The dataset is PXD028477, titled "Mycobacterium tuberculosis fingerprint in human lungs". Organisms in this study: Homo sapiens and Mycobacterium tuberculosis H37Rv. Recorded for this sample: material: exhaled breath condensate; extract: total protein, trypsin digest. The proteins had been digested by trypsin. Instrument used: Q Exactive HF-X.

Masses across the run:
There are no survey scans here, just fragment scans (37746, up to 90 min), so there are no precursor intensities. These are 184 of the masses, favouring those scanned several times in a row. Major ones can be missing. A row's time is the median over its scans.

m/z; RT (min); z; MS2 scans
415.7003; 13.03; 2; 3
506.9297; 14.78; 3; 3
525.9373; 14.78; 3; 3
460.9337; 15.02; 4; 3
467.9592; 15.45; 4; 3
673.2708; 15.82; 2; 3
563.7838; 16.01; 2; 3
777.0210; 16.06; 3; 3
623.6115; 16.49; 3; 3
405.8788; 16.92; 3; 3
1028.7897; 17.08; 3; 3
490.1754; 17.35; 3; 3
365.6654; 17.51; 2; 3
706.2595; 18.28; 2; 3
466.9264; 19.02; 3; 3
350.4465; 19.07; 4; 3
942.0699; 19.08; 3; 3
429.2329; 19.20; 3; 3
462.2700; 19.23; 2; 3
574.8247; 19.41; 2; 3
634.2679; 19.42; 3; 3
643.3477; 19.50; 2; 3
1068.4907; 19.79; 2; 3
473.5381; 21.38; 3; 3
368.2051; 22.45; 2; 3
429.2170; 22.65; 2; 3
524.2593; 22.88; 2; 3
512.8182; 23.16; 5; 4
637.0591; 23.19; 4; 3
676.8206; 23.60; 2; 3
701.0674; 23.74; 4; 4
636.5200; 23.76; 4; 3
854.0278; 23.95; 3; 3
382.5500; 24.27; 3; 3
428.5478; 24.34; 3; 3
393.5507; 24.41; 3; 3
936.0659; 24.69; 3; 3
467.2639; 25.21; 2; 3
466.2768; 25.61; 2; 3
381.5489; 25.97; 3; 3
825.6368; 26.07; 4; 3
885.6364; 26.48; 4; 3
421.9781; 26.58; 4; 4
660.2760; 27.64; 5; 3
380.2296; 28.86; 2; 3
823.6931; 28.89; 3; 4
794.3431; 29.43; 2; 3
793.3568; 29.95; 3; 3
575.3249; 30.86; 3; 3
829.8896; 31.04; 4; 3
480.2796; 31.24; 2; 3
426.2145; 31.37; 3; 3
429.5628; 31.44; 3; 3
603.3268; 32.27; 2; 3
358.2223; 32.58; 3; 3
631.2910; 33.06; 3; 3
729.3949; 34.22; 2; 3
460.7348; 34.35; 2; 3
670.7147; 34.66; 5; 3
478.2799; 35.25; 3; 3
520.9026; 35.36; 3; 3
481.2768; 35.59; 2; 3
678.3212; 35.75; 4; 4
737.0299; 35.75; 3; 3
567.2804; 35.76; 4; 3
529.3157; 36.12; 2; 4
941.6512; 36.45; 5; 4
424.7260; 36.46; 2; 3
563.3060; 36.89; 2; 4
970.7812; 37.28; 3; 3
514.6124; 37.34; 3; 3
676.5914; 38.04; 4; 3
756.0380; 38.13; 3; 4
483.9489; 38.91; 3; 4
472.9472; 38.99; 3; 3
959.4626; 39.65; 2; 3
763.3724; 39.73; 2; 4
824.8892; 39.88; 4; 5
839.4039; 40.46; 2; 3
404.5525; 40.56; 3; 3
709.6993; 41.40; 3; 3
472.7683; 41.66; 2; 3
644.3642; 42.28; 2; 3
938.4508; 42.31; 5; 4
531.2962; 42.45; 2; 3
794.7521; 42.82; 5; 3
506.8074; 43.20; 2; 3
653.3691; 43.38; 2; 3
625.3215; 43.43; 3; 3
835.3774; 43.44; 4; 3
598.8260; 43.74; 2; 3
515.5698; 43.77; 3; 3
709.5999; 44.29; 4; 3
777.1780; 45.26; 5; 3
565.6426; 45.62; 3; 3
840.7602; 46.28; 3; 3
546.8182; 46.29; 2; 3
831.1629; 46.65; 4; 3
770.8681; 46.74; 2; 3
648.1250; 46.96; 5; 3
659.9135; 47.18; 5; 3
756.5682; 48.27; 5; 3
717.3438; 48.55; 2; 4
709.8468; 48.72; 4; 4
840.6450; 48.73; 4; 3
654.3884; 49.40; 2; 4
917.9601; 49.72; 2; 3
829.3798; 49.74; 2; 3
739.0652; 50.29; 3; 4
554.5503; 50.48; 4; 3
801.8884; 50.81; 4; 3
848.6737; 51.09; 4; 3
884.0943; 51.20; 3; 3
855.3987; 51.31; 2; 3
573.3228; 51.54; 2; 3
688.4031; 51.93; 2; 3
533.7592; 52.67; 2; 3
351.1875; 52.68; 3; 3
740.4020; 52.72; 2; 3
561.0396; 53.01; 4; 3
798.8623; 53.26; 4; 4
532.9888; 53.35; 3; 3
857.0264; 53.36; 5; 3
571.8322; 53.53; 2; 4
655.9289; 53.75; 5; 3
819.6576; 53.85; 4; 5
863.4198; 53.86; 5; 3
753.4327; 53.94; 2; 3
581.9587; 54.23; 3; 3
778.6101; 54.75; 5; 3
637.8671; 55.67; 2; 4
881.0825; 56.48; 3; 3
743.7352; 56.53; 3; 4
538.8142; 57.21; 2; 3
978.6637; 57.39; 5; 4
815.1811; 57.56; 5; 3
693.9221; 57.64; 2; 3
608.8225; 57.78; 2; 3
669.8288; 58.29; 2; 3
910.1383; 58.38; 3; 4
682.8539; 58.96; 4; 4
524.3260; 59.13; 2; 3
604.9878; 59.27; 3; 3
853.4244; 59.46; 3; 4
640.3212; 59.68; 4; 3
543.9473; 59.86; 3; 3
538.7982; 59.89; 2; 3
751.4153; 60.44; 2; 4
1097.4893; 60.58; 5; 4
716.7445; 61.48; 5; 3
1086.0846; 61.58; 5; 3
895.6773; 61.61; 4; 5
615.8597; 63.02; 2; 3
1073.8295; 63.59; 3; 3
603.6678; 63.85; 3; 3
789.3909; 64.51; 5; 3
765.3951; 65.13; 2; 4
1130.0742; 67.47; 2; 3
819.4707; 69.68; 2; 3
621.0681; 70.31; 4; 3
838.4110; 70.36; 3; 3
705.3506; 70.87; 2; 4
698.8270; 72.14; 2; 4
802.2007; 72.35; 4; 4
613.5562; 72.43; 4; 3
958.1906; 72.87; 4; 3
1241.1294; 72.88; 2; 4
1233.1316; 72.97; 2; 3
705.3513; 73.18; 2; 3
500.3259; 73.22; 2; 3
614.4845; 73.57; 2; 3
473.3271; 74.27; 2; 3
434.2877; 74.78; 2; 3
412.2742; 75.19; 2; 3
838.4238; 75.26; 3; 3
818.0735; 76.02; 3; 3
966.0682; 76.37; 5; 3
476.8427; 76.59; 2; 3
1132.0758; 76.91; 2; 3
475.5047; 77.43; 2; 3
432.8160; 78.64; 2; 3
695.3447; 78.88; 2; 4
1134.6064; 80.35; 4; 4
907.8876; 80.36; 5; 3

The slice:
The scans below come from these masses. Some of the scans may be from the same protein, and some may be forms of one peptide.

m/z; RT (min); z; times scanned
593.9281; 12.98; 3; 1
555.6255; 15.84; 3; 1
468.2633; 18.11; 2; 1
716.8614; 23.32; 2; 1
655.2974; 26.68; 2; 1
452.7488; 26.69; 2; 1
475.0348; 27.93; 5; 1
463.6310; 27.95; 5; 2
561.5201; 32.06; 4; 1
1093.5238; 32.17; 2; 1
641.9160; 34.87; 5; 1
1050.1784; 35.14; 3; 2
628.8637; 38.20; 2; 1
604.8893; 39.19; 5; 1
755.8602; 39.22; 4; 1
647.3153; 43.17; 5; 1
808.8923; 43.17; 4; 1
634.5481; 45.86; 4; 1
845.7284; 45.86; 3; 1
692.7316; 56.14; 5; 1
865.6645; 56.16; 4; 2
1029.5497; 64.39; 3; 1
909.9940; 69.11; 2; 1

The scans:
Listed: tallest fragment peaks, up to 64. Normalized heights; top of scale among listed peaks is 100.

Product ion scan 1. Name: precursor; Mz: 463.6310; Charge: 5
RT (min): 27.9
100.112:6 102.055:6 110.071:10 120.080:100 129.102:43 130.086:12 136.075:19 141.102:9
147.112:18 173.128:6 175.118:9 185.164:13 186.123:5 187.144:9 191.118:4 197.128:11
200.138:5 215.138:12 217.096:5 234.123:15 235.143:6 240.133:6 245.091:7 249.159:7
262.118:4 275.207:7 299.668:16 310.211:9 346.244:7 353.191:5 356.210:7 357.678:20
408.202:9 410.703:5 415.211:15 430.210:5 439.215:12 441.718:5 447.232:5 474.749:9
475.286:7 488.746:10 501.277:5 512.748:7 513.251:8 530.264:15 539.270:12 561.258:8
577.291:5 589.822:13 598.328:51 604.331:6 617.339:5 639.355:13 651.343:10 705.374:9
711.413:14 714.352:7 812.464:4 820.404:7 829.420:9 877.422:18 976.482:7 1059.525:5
Peak identities: {"102.06": "imm. E", "110.07": "imm. H", "120.08": "imm. F", "129.10": "y1-H2O", "130.09": "y1-NH3", "136.08": "imm. Y", "147.11": "y1", "200.14": "int. AK", "234.12": "int. NF-CO", "262.12": "int. NF", "275.21": "y2", "346.24": "y3", "353.19": "y6++", "410.70": "y7++", "415.21": "b7++", "430.21": "y8-H2O++", "439.22": "y8++", "475.29": "y4", "488.75": "b8++", "512.75": "y9++", "513.25": "y9++ 13C", "530.26": "b9-H2O++", "539.27": "b9++", "561.26": "y10-NH3++", "604.33": "y5", "705.37": "y6", "820.40": "y7", "829.42": "b7", "877.42": "y8", "976.48": "b8", "1059.53": "b9-H2O"}
Ranked matches:
- KLYHSEAFTVNFGDTEEAKK - 99%

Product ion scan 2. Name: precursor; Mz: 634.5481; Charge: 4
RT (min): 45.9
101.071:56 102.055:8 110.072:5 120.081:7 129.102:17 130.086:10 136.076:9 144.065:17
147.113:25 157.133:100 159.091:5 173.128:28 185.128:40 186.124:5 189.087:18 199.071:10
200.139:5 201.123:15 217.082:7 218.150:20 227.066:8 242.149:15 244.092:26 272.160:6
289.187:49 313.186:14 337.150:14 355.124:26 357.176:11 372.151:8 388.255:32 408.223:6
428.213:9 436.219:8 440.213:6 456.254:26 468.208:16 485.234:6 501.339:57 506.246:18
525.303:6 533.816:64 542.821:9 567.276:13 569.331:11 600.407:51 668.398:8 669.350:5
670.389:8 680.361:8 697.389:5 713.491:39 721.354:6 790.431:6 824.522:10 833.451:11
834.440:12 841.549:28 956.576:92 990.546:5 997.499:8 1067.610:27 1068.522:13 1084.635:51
Peak identities: {"101.07": "imm. Q", "102.06": "imm. E", "110.07": "imm. H", "120.08": "imm. F", "129.10": "y1-H2O", "130.09": "y1-NH3", "147.11": "y1", "189.09": "a2", "199.07": "b2-H2O", "217.08": "b2", "506.25": "y4", "790.43": "y6", "990.55": "y8"}
Ranked matches:
- DTEEEDFHVDQVTTVK[Carbamidomethyl]VPMMK - 40%
- something else - 60%

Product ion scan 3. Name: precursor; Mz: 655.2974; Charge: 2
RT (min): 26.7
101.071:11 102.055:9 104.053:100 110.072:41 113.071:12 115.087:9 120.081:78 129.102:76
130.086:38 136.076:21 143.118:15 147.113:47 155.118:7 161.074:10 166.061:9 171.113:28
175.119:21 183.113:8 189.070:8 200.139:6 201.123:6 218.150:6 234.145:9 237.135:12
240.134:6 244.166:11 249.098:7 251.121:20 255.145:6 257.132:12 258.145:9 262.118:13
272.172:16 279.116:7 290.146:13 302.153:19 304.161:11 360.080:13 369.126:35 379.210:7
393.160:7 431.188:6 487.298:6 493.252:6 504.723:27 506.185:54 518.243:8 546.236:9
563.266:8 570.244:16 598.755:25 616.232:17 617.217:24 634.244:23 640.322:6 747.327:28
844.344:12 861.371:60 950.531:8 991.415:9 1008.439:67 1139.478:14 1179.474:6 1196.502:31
Peak identities: {"101.07": "imm. Q", "104.05": "imm. M", "110.07": "imm. H", "120.08": "imm. F", "129.10": "y1-H2O", "130.09": "y1-NH3", "143.12": "a2", "147.11": "y1", "161.07": "int. GM-CO", "171.11": "b2", "189.07": "int. GM", "251.12": "int. MF-CO", "262.12": "int. FN", "279.12": "int. MF", "302.15": "b3", "360.08": "int. HC[Cysteinyl]", "369.13": "y2", "379.21": "int. IQH", "393.16": "int. MFN", "431.19": "y6++", "493.25": "int. NIQH", "504.72": "y7++", "506.19": "y3", "546.24": "b5-NH3", "563.27": "b5", "570.24": "y8++", "598.76": "y9++", "616.23": "y4-H2O", "617.22": "y4-NH3", "634.24": "y4", "747.33": "y5", "844.34": "y6-NH3", "861.37": "y6", "991.42": "y7-NH3", "1008.44": "y7", "1139.48": "y8", "1179.47": "y9-NH3", "1196.50": "y9"}
Ranked matches:
- LGMFNIQHC[Cysteinyl]K - 90%

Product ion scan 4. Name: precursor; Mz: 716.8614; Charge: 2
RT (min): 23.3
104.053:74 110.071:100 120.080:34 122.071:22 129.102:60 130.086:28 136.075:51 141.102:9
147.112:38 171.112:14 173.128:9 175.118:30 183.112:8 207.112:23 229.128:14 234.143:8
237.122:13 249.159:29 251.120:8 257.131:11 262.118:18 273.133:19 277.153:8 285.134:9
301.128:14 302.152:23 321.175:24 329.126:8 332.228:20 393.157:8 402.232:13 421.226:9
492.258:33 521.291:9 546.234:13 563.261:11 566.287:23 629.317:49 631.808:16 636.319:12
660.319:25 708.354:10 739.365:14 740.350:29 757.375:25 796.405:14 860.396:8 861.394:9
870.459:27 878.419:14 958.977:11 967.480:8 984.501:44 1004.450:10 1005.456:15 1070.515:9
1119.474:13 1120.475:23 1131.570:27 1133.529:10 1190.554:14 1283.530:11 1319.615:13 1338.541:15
Against scan 3, the neutral mass is about 123.13 Da heavier. Recurring here: that scan's b2, b3, b5 and y1. Shifted by that mass: scan 3's y2 to 492.26 (y3 here), y3 to 629.32 (y4 here), y4 to 757.38 (y5 here), y5 to 870.46 (y6 here), y6 to 984.50 (y7 here).
Peak identities: {"104.05": "imm. M", "110.07": "imm. H", "120.08": "imm. F", "129.10": "y1-H2O", "130.09": "y1-NH3", "147.11": "y1", "171.11": "b2", "262.12": "int. FN", "302.15": "b3", "332.23": "y2", "393.16": "int. MFN", "492.26": "y3", "546.23": "b5-NH3", "563.26": "b5", "566.29": "y8++", "629.32": "y4", "631.81": "y9++", "660.32": "y10++", "708.35": "precursor-NH3++", "740.35": "y5-NH3", "757.38": "y5", "870.46": "y6", "967.48": "y7-NH3", "984.50": "y7", "1131.57": "y8"}
Ranked matches:
- LGMFNIQHC[Carbamidomethyl]K[Carbamidomethyl]K - 90%

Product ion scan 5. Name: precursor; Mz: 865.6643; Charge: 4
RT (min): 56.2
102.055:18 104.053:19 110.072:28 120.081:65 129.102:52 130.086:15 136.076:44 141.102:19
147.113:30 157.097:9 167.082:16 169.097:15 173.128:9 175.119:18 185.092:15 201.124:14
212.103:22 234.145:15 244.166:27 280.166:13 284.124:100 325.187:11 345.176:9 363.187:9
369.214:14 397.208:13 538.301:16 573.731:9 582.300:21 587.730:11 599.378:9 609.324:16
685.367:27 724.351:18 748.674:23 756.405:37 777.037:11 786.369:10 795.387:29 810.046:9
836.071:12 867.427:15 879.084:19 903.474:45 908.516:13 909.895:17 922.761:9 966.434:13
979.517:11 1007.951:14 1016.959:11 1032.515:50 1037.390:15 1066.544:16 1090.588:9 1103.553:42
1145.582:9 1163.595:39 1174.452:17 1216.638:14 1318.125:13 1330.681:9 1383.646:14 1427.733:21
Peak identities: {"102.06": "imm. E", "110.07": "imm. H", "120.08": "imm. F", "136.08": "imm. Y", "173.13": "int. SL-CO", "175.12": "y1", "201.12": "int. SL", "212.10": "int. PN", "325.19": "int. PNL", "538.30": "y4", "587.73": "b10++", "685.37": "y5", "748.67": "b19+++", "756.41": "y6", "786.37": "b20+++", "810.05": "b21+++", "903.47": "y7", "909.90": "b15++", "966.43": "b16++", "1007.95": "b17-H2O++", "1016.96": "b17++", "1032.52": "y8", "1037.39": "b9", "1103.55": "y9", "1174.45": "b10", "1216.64": "y10", "1330.68": "y11", "1427.73": "y12"}
Ranked matches:
- TDTSHHDQDHPTFNK[Carbamidomethyl]ITPNLAEFAFSLYR - 70%
- something else - 30%

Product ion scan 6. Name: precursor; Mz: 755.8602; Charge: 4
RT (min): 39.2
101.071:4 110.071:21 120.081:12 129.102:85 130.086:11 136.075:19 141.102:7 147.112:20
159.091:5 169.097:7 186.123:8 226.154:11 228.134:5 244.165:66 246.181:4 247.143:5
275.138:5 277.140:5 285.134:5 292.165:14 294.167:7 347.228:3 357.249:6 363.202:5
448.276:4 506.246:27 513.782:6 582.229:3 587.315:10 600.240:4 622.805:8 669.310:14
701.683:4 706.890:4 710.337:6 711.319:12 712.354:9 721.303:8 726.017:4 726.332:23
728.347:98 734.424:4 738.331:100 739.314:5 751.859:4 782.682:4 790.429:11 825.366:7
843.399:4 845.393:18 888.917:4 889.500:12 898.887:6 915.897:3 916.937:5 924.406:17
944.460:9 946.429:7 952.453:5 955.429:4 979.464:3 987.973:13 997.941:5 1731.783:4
Peak identities: {"101.07": "imm. Q", "110.07": "imm. H", "120.08": "imm. F", "129.10": "y1-H2O", "130.09": "y1-NH3", "147.11": "y1", "159.09": "imm. W", "246.18": "y2", "347.23": "y3", "448.28": "y4", "513.78": "y9++", "587.32": "y10++", "622.81": "b9++", "711.32": "b16+++", "726.02": "y18+++", "782.68": "b18+++", "790.43": "y7", "825.37": "b19+++", "845.39": "b6", "888.92": "y15++", "889.50": "y8", "915.90": "b14-NH3++", "924.41": "b14++", "944.46": "b7", "946.43": "y16++", "997.94": "b15++"}
Ranked matches:
- WERPFEVK[Carbamidomethyl]DTEEEDFHVDQVTTVK - 90%

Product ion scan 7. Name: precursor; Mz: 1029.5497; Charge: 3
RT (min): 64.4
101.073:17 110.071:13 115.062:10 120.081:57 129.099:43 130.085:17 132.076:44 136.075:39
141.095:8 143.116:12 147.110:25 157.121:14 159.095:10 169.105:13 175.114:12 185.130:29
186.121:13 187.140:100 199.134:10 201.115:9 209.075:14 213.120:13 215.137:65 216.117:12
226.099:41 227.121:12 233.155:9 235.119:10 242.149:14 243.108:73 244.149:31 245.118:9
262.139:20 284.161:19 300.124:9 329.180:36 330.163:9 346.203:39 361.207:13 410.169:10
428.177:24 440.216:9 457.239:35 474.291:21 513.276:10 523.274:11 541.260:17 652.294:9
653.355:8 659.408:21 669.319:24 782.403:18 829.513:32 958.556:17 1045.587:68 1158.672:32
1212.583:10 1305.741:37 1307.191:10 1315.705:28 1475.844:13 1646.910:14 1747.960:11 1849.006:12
Peak identities: {"120.08": "imm. F", "130.09": "y1-NH3", "147.11": "y1", "215.14": "b2", "242.15": "int. QL", "243.11": "int. NQ", "262.14": "y2", "329.18": "b3", "330.16": "int. LSE", "361.21": "y3", "428.18": "int. QPDS", "440.22": "b4-NH3", "457.24": "b4", "474.29": "y4", "541.26": "int. PDSQL", "652.29": "b6-NH3", "659.41": "y5", "669.32": "b6", "829.51": "y7", "958.56": "y8", "1045.59": "y9", "1158.67": "y10", "1305.74": "y11", "1315.71": "y24++", "1475.84": "y13", "1646.91": "y15", "1747.96": "y16", "1849.01": "y17"}
Ranked matches:
- TLNQPDSQLQLTTGNGLFLSEGLK[Carbamidomethyl]LVDK - 90%

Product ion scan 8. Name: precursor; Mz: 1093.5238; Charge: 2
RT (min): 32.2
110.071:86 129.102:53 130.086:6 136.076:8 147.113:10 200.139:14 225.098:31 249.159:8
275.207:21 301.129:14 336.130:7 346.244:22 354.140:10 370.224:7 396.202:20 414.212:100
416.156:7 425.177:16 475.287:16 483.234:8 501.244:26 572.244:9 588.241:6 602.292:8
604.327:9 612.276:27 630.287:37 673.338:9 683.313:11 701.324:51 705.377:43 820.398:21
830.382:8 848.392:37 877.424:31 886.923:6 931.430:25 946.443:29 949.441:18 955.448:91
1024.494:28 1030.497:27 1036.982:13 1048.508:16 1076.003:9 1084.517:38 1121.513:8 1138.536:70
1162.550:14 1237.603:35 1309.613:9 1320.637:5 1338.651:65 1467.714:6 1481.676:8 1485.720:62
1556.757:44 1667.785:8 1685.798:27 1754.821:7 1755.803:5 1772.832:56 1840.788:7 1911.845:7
Against scan 1, the neutral mass is about 128.09 Da lighter. Recurring here: scan 1's y1, y2, y3, y4, y5, y6, y7 and y8. Shifted by that mass: that scan's b7 to 701.32 (b6 here), b8 to 848.39 (b7 here).
Peak identities: {"110.07": "imm. H", "129.10": "y1-H2O", "130.09": "y1-NH3", "136.08": "imm. Y", "147.11": "y1", "200.14": "int. AK", "225.10": "int. HS", "249.16": "a2", "275.21": "y2", "301.13": "int. YH", "336.13": "int. HSE-H2O", "346.24": "y3", "354.14": "int. HSE", "396.20": "b3-H2O", "414.21": "b3", "425.18": "int. HSEA", "475.29": "y4", "483.23": "b4-H2O", "501.24": "b4", "602.29": "a5", "604.33": "y5", "612.28": "b5-H2O", "630.29": "b5", "683.31": "b6-H2O", "701.32": "b6", "705.38": "y6", "820.40": "y7", "830.38": "b7-H2O", "848.39": "b7", "877.42": "y8", "886.92": "y16++", "931.43": "b8-H2O", "946.44": "y17-H2O++", "949.44": "b8", "955.45": "y17++", "1024.49": "y9", "1030.50": "b9-H2O", "1036.98": "y18++", "1048.51": "b9", "1084.52": "precursor-H2O++", "1121.51": "y10-NH3", "1138.54": "y10", "1162.55": "b10", "1237.60": "y11", "1309.61": "b11", "1320.64": "y12-H2O", "1338.65": "y12", "1467.71": "y13-H2O", "1481.68": "b13", "1485.72": "y13", "1556.76": "y14", "1667.79": "y15-H2O", "1685.80": "y15", "1754.82": "y16-H2O", "1755.80": "y16-NH3", "1772.83": "y16", "1840.79": "b16", "1911.85": "b17"}
Ranked matches:
- LYHSEAFTVNFGDTEEAKK - 99%

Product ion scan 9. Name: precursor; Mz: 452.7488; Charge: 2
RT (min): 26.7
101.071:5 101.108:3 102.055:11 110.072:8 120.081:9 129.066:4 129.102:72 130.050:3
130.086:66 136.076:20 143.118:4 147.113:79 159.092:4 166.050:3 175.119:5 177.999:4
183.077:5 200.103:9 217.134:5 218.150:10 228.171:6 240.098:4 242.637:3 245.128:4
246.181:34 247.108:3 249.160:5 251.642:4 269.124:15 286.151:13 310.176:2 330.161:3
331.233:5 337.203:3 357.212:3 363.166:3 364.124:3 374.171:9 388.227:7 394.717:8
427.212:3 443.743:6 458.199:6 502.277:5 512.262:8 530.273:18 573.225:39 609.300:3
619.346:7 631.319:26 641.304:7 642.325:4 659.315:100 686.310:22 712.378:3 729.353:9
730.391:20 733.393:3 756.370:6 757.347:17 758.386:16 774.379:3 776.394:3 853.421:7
Peak identities: {"101.11": "imm. K", "102.06": "a1", "120.08": "imm. F", "129.10": "y1-H2O", "130.09": "y1-NH3", "147.11": "y1", "217.13": "int. PF-CO", "228.17": "y2-H2O", "245.13": "int. PF", "246.18": "y2", "269.12": "b2-NH3", "286.15": "b2", "310.18": "y5++", "330.16": "b5++", "357.21": "y3-H2O", "374.17": "int. PFE", "388.23": "y6++", "443.74": "precursor-H2O++", "502.28": "a4", "512.26": "b4-H2O", "530.27": "b4", "619.35": "y5", "631.32": "a5", "641.30": "b5-H2O", "659.32": "b5", "730.39": "a6", "758.39": "b6"}
Ranked matches:
- ERPFEVK - 95%

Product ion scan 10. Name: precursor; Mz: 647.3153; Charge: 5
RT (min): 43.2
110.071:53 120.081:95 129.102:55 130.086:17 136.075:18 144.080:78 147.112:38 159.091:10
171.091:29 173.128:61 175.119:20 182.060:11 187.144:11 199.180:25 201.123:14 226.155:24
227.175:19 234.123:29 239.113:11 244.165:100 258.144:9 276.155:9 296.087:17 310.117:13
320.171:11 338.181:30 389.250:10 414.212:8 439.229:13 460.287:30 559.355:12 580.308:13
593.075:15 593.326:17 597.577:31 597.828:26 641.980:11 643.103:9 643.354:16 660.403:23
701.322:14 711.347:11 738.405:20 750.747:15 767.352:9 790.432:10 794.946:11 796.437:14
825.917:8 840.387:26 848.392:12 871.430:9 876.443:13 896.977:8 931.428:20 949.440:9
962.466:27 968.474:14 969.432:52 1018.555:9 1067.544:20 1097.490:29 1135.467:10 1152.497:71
Peak identities: {"110.07": "imm. H", "120.08": "imm. F", "129.10": "y1-H2O", "130.09": "y1-NH3", "136.08": "imm. Y", "147.11": "y1", "258.14": "y2-H2O", "276.16": "y2", "414.21": "b3", "641.98": "y16+++", "701.32": "b6", "767.35": "y6", "825.92": "y13++", "848.39": "b7", "876.44": "y14++", "931.43": "b8-H2O", "949.44": "b8", "962.47": "y16++"}
Ranked matches:
- LYHSEAFTVNFGDTEEAKK[Carbamidomethyl]QINDYVEK - 15%
- LYHSEAFTVNFGDTEEAK[Carbamidomethyl]KQINDYVEK - 15%
- something else - 70%

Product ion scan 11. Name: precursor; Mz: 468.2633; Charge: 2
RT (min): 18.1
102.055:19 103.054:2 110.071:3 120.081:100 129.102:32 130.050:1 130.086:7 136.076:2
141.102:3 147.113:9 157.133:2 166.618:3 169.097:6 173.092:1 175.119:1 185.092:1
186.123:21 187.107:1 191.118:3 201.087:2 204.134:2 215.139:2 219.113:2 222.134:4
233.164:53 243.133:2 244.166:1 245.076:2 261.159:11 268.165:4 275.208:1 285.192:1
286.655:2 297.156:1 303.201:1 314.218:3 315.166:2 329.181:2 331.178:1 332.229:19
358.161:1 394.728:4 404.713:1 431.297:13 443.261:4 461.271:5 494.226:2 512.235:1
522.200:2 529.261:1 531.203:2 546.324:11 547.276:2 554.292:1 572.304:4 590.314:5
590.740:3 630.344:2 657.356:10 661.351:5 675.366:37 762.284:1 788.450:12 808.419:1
Peak identities: {"102.06": "imm. E", "120.08": "imm. F", "129.10": "y1-H2O", "130.09": "y1-NH3", "147.11": "y1", "215.14": "int. LE-CO", "233.16": "a2", "243.13": "int. LE", "245.08": "int. ED", "261.16": "b2", "285.19": "int. VK[Carbamidomethyl]", "314.22": "y2-H2O", "329.18": "y5-H2O++", "332.23": "y2", "358.16": "int. LED", "394.73": "y6++", "431.30": "y3", "529.26": "int. EDVK[Carbamidomethyl]", "546.32": "y4", "657.36": "y5-H2O", "675.37": "y5", "788.45": "y6"}
Ranked matches:
- FLEDVK[Carbamidomethyl]K - 75%
- something else - 25%

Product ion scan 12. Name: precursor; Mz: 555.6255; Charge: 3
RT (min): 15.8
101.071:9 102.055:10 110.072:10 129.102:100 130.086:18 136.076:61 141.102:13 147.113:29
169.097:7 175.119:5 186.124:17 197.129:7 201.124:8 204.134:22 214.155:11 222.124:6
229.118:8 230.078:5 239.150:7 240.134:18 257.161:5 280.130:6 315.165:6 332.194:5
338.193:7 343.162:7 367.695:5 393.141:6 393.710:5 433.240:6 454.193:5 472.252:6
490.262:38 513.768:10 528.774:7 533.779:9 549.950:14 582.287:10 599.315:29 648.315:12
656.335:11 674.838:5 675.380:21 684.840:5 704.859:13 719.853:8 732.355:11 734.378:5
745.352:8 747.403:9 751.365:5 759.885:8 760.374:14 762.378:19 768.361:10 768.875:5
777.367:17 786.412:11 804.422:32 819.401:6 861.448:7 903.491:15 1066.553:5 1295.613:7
Peak identities: {"101.07": "imm. Q", "102.06": "imm. E", "129.10": "y1-H2O", "130.09": "y1-NH3", "136.08": "imm. Y", "147.11": "y1", "186.12": "y2-H2O", "201.12": "int. VE-CO", "204.13": "y2", "229.12": "int. VE", "230.08": "int. ND", "239.15": "b2-H2O", "240.13": "b2-NH3", "257.16": "b2", "315.17": "y3-NH3", "332.19": "y3", "338.19": "y6++", "343.16": "int. IND", "393.14": "int. NDY", "393.71": "y7-H2O++", "433.24": "y4", "472.25": "y5-H2O", "490.26": "y5", "533.78": "y9++", "549.95": "precursor-NH3+++", "582.29": "b5-NH3", "599.32": "b5", "648.32": "y11++", "675.38": "y6", "704.86": "y12++", "745.35": "b6-NH3", "751.37": "b13-NH3++", "759.89": "b13++", "760.37": "y13-NH3++", "762.38": "b6", "786.41": "y7-H2O", "804.42": "y7", "861.45": "b7", "903.49": "y8", "1066.55": "y9", "1295.61": "y11"}
Ranked matches:
- KQINDYVEK[Carbamidomethyl]GTQGK - 90%

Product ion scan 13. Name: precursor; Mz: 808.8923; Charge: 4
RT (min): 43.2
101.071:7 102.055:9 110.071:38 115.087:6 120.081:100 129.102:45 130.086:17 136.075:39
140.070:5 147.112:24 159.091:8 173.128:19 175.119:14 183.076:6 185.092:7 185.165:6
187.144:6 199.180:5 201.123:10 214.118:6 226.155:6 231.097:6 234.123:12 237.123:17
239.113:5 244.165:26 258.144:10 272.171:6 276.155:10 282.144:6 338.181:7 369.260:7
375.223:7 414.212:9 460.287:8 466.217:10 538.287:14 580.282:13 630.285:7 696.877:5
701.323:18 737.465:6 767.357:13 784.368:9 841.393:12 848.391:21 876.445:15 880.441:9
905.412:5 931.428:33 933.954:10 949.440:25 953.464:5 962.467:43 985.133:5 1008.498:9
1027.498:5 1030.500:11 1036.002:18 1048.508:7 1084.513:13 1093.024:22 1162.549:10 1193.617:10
Relative to scan 8, this peptide measures about 1046.51 Da heavier. Recurring here: that scan's b3, b5, b6, b7, b8, b9, b10 and y1.
Peak identities: {"101.07": "imm. Q", "102.06": "imm. E", "110.07": "imm. H", "120.08": "imm. F", "129.10": "y1-H2O", "130.09": "y1-NH3", "136.08": "imm. Y", "147.11": "y1", "173.13": "int. TV-CO", "201.12": "int. TV", "214.12": "int. VN", "231.10": "int. TE", "258.14": "y2-H2O", "276.16": "y2", "375.22": "y3", "414.21": "b3", "466.22": "b8-H2O++", "538.29": "y4", "630.29": "b5", "696.88": "y11++", "701.32": "b6", "767.36": "y6", "848.39": "b7", "876.45": "y14++", "880.44": "y7", "931.43": "b8-H2O", "933.95": "y15++", "949.44": "b8", "962.47": "y16++", "1008.50": "y8", "1027.50": "y17-NH3++", "1030.50": "b9-H2O", "1036.00": "y17++", "1048.51": "b9", "1084.51": "y18-NH3++", "1093.02": "y18++", "1162.55": "b10", "1193.62": "y9"}
Ranked matches:
- LYHSEAFTVNFGDTEEAKK[Carbamidomethyl]QINDYVEK - 85%
- something else - 15%

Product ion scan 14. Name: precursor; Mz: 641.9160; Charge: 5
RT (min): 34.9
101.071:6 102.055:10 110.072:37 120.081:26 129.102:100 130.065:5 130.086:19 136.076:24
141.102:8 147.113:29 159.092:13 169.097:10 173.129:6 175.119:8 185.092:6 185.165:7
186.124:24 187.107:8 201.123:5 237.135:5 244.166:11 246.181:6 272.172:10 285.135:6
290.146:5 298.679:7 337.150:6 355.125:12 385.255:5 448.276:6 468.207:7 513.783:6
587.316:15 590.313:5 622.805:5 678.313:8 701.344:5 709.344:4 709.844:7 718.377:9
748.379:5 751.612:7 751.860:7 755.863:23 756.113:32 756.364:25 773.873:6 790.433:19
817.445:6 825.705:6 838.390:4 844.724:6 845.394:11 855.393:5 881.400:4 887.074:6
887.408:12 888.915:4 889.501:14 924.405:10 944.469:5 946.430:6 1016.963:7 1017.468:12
Against scan 6, this peptide measures about 185.13 Da heavier. The peaks in common include scan 6's y2, y4, y7, y8, y9++, y10++, y15++ and y16++. Moved by the same mass, divided by the ion's charge: scan 6's b14++ to 1016.96 (b16++ here), b19+++ to 887.07 (b21+++ here).
Peak identities: {"101.07": "imm. Q", "102.06": "imm. E", "110.07": "imm. H", "120.08": "imm. F", "129.10": "y1-H2O", "130.09": "y1-NH3", "147.11": "y1", "159.09": "imm. W", "169.10": "b2-NH3", "186.12": "b2", "246.18": "y2", "448.28": "y4", "513.78": "y9++", "587.32": "y10++", "678.31": "b16+++", "709.34": "y12++", "709.84": "y12++ 13C", "773.87": "y13++", "790.43": "y7", "838.39": "y14++", "887.07": "b21+++", "887.41": "b21+++ 13C", "888.92": "y15++", "889.50": "y8", "946.43": "y16++", "1016.96": "b16++", "1017.47": "b16++ 13C"}
Ranked matches:
- GKWERPFEVK[Carbamidomethyl]DTEEEDFHVDQVTTVK - 55%
- something else - 45%

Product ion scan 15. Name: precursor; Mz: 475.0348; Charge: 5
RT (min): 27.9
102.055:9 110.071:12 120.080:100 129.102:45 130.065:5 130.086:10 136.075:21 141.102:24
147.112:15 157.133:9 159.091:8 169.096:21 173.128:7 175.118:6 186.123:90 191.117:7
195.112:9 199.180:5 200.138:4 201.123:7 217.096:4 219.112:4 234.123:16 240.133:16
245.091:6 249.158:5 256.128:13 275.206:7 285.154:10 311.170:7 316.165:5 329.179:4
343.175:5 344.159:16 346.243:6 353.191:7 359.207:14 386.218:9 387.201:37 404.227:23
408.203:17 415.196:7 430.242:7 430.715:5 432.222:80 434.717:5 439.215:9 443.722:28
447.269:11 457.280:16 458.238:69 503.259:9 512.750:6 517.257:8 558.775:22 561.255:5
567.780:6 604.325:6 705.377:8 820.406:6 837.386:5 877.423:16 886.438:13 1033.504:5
Relative to scan 1, the neutral mass is about 57.02 Da heavier. Shared peaks include scan 1's y3, y5, y6, y6++, y7, y8, y8++ and y9++. Moved by the same mass, divided by the ion's charge: scan 1's b7 to 886.44, b7++ to 443.72, b8 to 1033.50, b8++ to 517.26, b9++ to 567.78.
Peak identities: {"102.06": "imm. E", "110.07": "imm. H", "120.08": "imm. F", "129.10": "y1-H2O", "130.09": "y1-NH3", "136.08": "imm. Y", "141.10": "b2-H2O++", "147.11": "y1", "275.21": "y2", "311.17": "int. EAK-H2O", "329.18": "int. EAK", "346.24": "y3", "353.19": "y6++", "408.20": "b6++", "434.72": "b7-H2O++", "439.22": "y8++", "443.72": "b7++", "457.28": "y4-H2O", "512.75": "y9++", "517.26": "b8++", "558.78": "b9-H2O++", "561.26": "y10-NH3++", "567.78": "b9++", "604.33": "y5", "705.38": "y6", "820.41": "y7", "877.42": "y8", "886.44": "b7", "1033.50": "b8"}
Ranked matches:
- K[Carbamidomethyl]LYHSEAFTVNFGDTEEAKK - 80%
- [Carbamidomethyl]-KLYHSEAFTVNFGDTEEAKK - 10%

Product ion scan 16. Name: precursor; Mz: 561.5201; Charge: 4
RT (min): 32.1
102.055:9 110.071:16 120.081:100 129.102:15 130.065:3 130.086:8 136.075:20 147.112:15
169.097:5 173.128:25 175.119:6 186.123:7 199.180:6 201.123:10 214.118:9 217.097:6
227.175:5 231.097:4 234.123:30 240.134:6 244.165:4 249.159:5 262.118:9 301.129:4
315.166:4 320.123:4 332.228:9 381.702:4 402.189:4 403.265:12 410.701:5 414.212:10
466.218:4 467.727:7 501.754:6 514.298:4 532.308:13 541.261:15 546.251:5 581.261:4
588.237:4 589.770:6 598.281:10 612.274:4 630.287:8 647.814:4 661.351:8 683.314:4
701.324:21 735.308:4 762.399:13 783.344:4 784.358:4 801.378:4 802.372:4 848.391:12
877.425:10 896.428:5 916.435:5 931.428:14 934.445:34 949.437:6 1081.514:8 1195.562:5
Relative to scan 8, the neutral mass is about 57.02 Da heavier. Recurring here: that scan's b3, b5, b6, b7, b8 and y1. Moved by the same mass: that scan's y2 to 332.23, y3 to 403.27, y4 to 532.31, y5 to 661.35, y6 to 762.40.
Peak identities: {"102.06": "imm. E", "110.07": "imm. H", "120.08": "imm. F", "129.10": "y1-H2O", "130.09": "y1-NH3", "136.08": "imm. Y", "147.11": "y1", "173.13": "int. TV-CO", "186.12": "int. VN-CO", "201.12": "int. TV", "214.12": "int. VN", "231.10": "int. TE", "234.12": "int. NF-CO", "249.16": "a2", "262.12": "int. NF", "301.13": "int. YH", "315.17": "int. TVN", "320.12": "int. FGD", "332.23": "y2", "381.70": "y6++", "403.27": "y3", "414.21": "b3", "466.22": "b8-H2O++", "467.73": "y8++", "514.30": "y4-H2O", "532.31": "y4", "541.26": "y9++", "589.77": "y10-NH3++", "598.28": "y10++", "612.27": "b5-H2O", "630.29": "b5", "647.81": "y11++", "661.35": "y5", "683.31": "b6-H2O", "701.32": "b6", "762.40": "y6", "783.34": "b14-NH3++", "848.39": "b7", "877.43": "y7", "916.44": "y8-H2O", "931.43": "b8-H2O", "934.45": "y8", "949.44": "b8", "1081.51": "y9", "1195.56": "y10"}
Ranked matches:
- LYHSEAFTVNFGDTEEAK[Carbamidomethyl]K - 90%

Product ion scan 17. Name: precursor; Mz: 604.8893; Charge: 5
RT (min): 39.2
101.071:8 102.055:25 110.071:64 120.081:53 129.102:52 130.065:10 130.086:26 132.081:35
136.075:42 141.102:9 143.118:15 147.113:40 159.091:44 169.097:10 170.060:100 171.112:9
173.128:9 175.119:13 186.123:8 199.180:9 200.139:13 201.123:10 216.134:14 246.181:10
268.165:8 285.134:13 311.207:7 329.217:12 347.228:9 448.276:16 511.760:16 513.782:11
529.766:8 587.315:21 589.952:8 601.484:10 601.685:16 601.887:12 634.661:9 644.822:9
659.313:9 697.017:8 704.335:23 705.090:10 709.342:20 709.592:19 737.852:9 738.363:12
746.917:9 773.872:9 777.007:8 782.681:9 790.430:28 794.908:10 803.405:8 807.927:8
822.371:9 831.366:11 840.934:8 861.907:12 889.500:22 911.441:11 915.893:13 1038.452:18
Same neutral mass and time as scan 6, whose b18+++, y2, y3, y4, y7, y8, y9++ and y10++ are here too. So this is probably the same peptide, though this scan can't settle it alone.
Peak identities: no ion series assigned
Ranked matches: unassigned

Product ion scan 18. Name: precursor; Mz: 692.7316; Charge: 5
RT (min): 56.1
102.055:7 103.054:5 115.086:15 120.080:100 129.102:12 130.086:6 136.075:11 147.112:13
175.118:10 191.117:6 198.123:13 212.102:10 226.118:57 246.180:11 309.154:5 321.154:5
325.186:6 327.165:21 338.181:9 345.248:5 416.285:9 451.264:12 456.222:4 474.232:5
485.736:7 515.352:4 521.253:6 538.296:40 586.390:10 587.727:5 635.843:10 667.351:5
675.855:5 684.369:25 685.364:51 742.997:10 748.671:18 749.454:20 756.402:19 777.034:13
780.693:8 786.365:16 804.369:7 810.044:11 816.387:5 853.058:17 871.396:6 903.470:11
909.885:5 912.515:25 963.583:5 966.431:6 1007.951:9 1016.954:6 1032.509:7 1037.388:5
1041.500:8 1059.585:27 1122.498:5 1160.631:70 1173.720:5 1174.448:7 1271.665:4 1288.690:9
Peak identities: {"102.06": "imm. E", "120.08": "imm. F", "136.08": "imm. Y", "175.12": "y1", "212.10": "int. PN", "321.15": "y2-NH3", "325.19": "int. PNL", "338.18": "y2", "451.26": "y3", "538.30": "y4", "587.73": "b10++", "667.35": "y5-H2O", "685.36": "y5", "748.67": "b19+++", "756.40": "y6", "786.37": "b20+++", "810.04": "b21+++", "853.06": "b22+++", "903.47": "y7", "909.89": "b15++", "966.43": "b16++", "1007.95": "b17-H2O++", "1016.95": "b17++", "1032.51": "y8", "1037.39": "b9", "1122.50": "b19++", "1174.45": "b10"}
Ranked matches:
- TDTSHHDQDHPTFNK[Carbamidomethyl]ITPNLAEFAFSLYR - 70%
- something else - 30%

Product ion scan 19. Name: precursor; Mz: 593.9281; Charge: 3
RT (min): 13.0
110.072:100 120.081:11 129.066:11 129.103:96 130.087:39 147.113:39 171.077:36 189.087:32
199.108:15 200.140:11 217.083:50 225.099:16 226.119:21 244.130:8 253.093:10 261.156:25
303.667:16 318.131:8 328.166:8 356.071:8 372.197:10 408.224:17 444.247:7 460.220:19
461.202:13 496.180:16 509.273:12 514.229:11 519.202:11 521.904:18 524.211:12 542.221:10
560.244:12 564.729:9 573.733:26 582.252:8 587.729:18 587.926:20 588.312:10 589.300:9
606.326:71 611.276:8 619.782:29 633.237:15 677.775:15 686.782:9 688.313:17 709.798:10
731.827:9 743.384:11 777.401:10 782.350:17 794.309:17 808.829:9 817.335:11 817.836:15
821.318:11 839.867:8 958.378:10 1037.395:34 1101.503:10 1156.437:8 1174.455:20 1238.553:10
Peak identities: {"110.07": "imm. H", "120.08": "imm. F", "129.10": "y1-H2O", "130.09": "y1-NH3", "147.11": "y1", "189.09": "a2", "199.11": "int. PT", "217.08": "b2", "225.10": "int. SH", "244.13": "y2-NH3", "253.09": "int. HD", "261.16": "y2", "303.67": "y5++", "318.13": "b3", "372.20": "y6++", "408.22": "y3", "460.22": "int. PTFN", "496.18": "int. HDQD", "509.27": "y4", "514.23": "a5", "519.20": "b9++", "521.90": "y13+++", "524.21": "b5-H2O", "542.22": "b5", "560.24": "y14+++", "587.73": "b10++", "587.93": "precursor-H2O+++", "588.31": "y5-H2O", "589.30": "y5-NH3", "606.33": "y5", "611.28": "y10-NH3++", "619.78": "y10++", "677.78": "b12-H2O++", "686.78": "b12++", "688.31": "y11++", "731.83": "y12++", "743.38": "y6", "782.35": "y13++", "794.31": "b7", "808.83": "b14-NH3++", "817.34": "b14++", "817.84": "b14++ 13C", "839.87": "y14++", "1037.40": "b9", "1101.50": "y9", "1156.44": "b10-H2O", "1174.46": "b10", "1238.55": "y10"}
Ranked matches:
- TDTSHHDQDHPTFNK - 99%

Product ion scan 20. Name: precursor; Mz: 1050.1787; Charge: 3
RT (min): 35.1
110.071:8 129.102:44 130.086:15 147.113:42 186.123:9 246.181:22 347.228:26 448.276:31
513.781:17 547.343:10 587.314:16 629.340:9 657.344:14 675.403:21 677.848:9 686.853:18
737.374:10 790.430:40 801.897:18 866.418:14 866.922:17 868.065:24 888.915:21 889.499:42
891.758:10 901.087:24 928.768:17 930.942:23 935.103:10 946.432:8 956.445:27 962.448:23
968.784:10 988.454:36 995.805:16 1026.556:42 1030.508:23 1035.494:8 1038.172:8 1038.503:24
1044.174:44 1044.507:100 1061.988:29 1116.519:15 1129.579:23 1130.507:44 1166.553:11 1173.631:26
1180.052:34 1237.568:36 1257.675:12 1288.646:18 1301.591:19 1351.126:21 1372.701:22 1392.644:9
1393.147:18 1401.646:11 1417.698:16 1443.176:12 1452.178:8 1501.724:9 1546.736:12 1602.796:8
Against scan 6, the neutral mass is about 128.10 Da heavier. Shared peaks include that scan's y3, y4, y7, y8, y9++, y10++, y15++ and y16++. Shifted by that mass, divided by the ion's charge: scan 6's b9++ to 686.85 (b11++ here), b14++ to 988.45 (b16++ here), b15++ to 1061.99 (b17++ here).
Peak identities: {"110.07": "imm. H", "129.10": "y1-H2O", "130.09": "y1-NH3", "147.11": "y1", "186.12": "b2", "246.18": "y2", "347.23": "y3", "448.28": "y4", "513.78": "y9++", "547.34": "y5", "587.31": "y10++", "629.34": "b10++", "657.34": "b5", "675.40": "y6", "677.85": "b11-H2O++", "686.85": "b11++", "737.37": "b12++", "790.43": "y7", "801.90": "b13++", "866.42": "b14++", "866.92": "b14++ 13C", "888.92": "y15++", "889.50": "y8", "930.94": "b15++", "946.43": "y16++", "988.45": "b16++", "1026.56": "y9", "1030.51": "b8", "1044.17": "precursor-H2O+++", "1044.51": "precursor-NH3+++", "1061.99": "b17++", "1129.58": "b9", "1130.51": "b18++", "1173.63": "y10", "1180.05": "b19++", "1237.57": "b20++", "1257.68": "b10", "1288.65": "y11", "1301.59": "b21++", "1351.13": "b22++", "1372.70": "b11", "1392.64": "b23-H2O++", "1393.15": "b23-NH3++", "1401.65": "b23++", "1417.70": "y12", "1443.18": "b24-H2O++", "1452.18": "b24++", "1501.72": "b25++", "1546.74": "y13", "1602.80": "b13"}
Ranked matches:
- GKWERPFEVKDTEEEDFHVDQVTTVK - 99%

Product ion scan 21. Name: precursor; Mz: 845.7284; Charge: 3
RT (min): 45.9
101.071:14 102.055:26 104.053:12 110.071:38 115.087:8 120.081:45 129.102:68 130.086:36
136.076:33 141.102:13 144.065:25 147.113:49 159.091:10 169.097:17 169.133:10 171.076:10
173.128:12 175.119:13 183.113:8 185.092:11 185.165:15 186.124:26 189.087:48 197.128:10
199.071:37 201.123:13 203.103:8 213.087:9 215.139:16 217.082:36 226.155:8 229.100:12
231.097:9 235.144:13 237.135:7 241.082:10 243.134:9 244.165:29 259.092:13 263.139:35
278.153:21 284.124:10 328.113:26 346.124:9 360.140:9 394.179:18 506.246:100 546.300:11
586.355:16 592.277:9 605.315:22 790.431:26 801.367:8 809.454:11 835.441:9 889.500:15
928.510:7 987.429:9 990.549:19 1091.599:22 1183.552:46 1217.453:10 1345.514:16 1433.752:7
Peak identities: {"101.07": "imm. Q", "102.06": "imm. E", "104.05": "imm. M", "110.07": "imm. H", "120.08": "imm. F", "129.10": "y1-H2O", "130.09": "y1-NH3", "147.11": "y1", "169.13": "int. VP-CO", "173.13": "int. VT-CO", "183.11": "int. VT-H2O", "185.09": "int. TT-H2O", "189.09": "a2", "197.13": "int. VP", "199.07": "b2-H2O", "201.12": "int. VT", "203.10": "int. TT", "213.09": "int. TE-H2O", "217.08": "b2", "229.10": "int. PM", "231.10": "int. TE", "237.14": "int. HV", "241.08": "int. EE-H2O", "259.09": "int. EE", "278.15": "y2", "328.11": "b3-H2O", "346.12": "b3", "360.14": "int. TEE", "506.25": "y4", "546.30": "y9++", "605.32": "y5", "790.43": "y6", "835.44": "y14++", "889.50": "y7", "990.55": "y8", "1091.60": "y9", "1217.45": "b10", "1345.51": "b11", "1433.75": "y12"}
Ranked matches:
- DTEEEDFHVDQVTTVK[Carbamidomethyl]VPMMK - 90%

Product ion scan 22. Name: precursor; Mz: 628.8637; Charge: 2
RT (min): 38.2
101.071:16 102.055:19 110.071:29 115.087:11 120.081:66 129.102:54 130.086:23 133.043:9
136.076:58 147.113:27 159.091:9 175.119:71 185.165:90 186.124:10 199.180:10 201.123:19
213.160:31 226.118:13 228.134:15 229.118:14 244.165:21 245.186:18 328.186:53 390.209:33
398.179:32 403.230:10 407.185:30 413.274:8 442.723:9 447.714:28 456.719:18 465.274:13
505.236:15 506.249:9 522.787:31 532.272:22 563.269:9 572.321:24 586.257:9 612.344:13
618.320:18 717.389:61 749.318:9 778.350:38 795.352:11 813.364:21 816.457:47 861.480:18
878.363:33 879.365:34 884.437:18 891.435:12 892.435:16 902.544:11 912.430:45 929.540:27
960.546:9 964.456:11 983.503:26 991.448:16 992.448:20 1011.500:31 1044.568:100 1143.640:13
Peak identities: {"102.06": "imm. E", "175.12": "y1", "185.17": "a2", "213.16": "b2", "328.19": "b3", "403.23": "y3", "465.27": "y7++", "522.79": "y8++", "532.27": "y4", "572.32": "y9++", "717.39": "y5", "816.46": "y6", "929.54": "y7", "1044.57": "y8", "1143.64": "y9"}
Ranked matches:
- IVDLVK[Carbamidomethyl]ELDR - 75%
- something else - 25%

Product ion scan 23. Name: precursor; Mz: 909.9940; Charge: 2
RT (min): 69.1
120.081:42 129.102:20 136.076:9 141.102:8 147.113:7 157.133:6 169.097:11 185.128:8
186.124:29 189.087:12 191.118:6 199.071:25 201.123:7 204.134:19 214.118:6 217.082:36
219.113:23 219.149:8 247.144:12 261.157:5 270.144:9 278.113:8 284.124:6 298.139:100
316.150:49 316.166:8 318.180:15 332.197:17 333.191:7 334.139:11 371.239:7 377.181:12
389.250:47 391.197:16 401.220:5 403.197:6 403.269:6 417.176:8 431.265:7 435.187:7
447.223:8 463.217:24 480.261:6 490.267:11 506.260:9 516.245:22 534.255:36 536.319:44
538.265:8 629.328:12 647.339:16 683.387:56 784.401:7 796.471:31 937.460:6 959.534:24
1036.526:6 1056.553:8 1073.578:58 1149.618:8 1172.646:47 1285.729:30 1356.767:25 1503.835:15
Peak identities: {"120.08": "imm. F", "129.10": "y1-H2O", "136.08": "imm. Y", "147.11": "y1", "157.13": "int. AL-CO", "185.13": "int. AL", "186.12": "y2-H2O", "189.09": "a2", "191.12": "int. FA-CO", "199.07": "b2-H2O", "201.12": "int. TV", "204.13": "y2", "214.12": "int. VN", "217.08": "b2", "219.11": "int. FA", "219.15": "int. VF-CO", "247.14": "int. VF", "261.16": "int. IF", "278.11": "int. NY", "298.14": "b3-H2O", "316.15": "b3", "318.18": "int. VFA", "332.20": "int. FAL", "333.19": "int. FK[Carbamidomethyl]", "371.24": "y3-H2O", "377.18": "int. VNY", "389.25": "y3", "391.20": "int. NYI", "431.27": "int. VFAL", "463.22": "b4", "480.26": "int. FFK[Carbamidomethyl]", "490.27": "int. LVNY", "506.26": "a5", "516.25": "b5-H2O", "534.26": "b5", "536.32": "y4", "538.27": "int. NYIF", "629.33": "b6-H2O", "647.34": "b6", "683.39": "y5", "796.47": "y6", "959.53": "y7", "1056.55": "y8-NH3", "1073.58": "y8", "1172.65": "y9", "1285.73": "y10", "1356.77": "y11", "1503.84": "y12"}
Ranked matches:
- DTVFALVNYIFFK[Carbamidomethyl]GK - 75%
- something else - 25%

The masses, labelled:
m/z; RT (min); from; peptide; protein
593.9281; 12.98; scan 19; TDTSHHDQDHPTFNK; SERPINA1
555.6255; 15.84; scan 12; KQINDYVEK[Carbamidomethyl]GTQGK; SERPINA1
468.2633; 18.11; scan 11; FLEDVK[Carbamidomethyl]K (uncertain); SERPINA1, if the peptide is right
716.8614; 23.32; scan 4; LGMFNIQHC[Carbamidomethyl]K[Carbamidomethyl]K; SERPINA1
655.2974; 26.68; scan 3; LGMFNIQHC[Cysteinyl]K; SERPINA1
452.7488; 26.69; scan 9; ERPFEVK; SERPINA1
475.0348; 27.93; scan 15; K[Carbamidomethyl]LYHSEAFTVNFGDTEEAKK (site uncertain); SERPINA1
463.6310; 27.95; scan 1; KLYHSEAFTVNFGDTEEAKK; SERPINA1
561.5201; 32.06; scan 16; LYHSEAFTVNFGDTEEAK[Carbamidomethyl]K; SERPINA1
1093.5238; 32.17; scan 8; LYHSEAFTVNFGDTEEAKK; SERPINA1
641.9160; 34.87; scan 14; GKWERPFEVK[Carbamidomethyl]DTEEEDFHVDQVTTVK (uncertain); SERPINA1, if the peptide is right
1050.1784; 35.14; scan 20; GKWERPFEVKDTEEEDFHVDQVTTVK; SERPINA1
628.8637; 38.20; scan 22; IVDLVK[Carbamidomethyl]ELDR (uncertain); SERPINA1, if the peptide is right
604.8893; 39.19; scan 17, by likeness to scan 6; WERPFEVK[Carbamidomethyl]DTEEEDFHVDQVTTVK; SERPINA1
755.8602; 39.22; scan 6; WERPFEVK[Carbamidomethyl]DTEEEDFHVDQVTTVK; SERPINA1
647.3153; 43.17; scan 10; LYHSEAFTVNFGDTEEAKK[Carbamidomethyl]QINDYVEK (only a guess); SERPINA1, if the peptide is right
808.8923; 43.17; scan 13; LYHSEAFTVNFGDTEEAKK[Carbamidomethyl]QINDYVEK; SERPINA1
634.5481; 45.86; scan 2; DTEEEDFHVDQVTTVK[Carbamidomethyl]VPMMK (only a guess); SERPINA1, if the peptide is right
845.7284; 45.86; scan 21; DTEEEDFHVDQVTTVK[Carbamidomethyl]VPMMK; SERPINA1
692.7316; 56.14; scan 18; TDTSHHDQDHPTFNK[Carbamidomethyl]ITPNLAEFAFSLYR (uncertain); SERPINA1, if the peptide is right
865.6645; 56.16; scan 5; TDTSHHDQDHPTFNK[Carbamidomethyl]ITPNLAEFAFSLYR (uncertain); SERPINA1, if the peptide is right
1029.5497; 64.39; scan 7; TLNQPDSQLQLTTGNGLFLSEGLK[Carbamidomethyl]LVDK; SERPINA1
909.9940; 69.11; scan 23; DTVFALVNYIFFK[Carbamidomethyl]GK (uncertain); SERPINA1, if the peptide is right

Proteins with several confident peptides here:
- Scans 1, 3, 4, 6, 7, 8, 9, 12, 13, 15, 16, 19, 20 and 21: 12 peptides of Alpha-1-antitrypsin (SERPINA1, P01009). These scans cover residues 35-49, 126-153, 160-192, 216-246 and 248-258 of its 418 residues. Scans 2, 5, 10, 11, 14, 18, 22 and 23 may belong here too.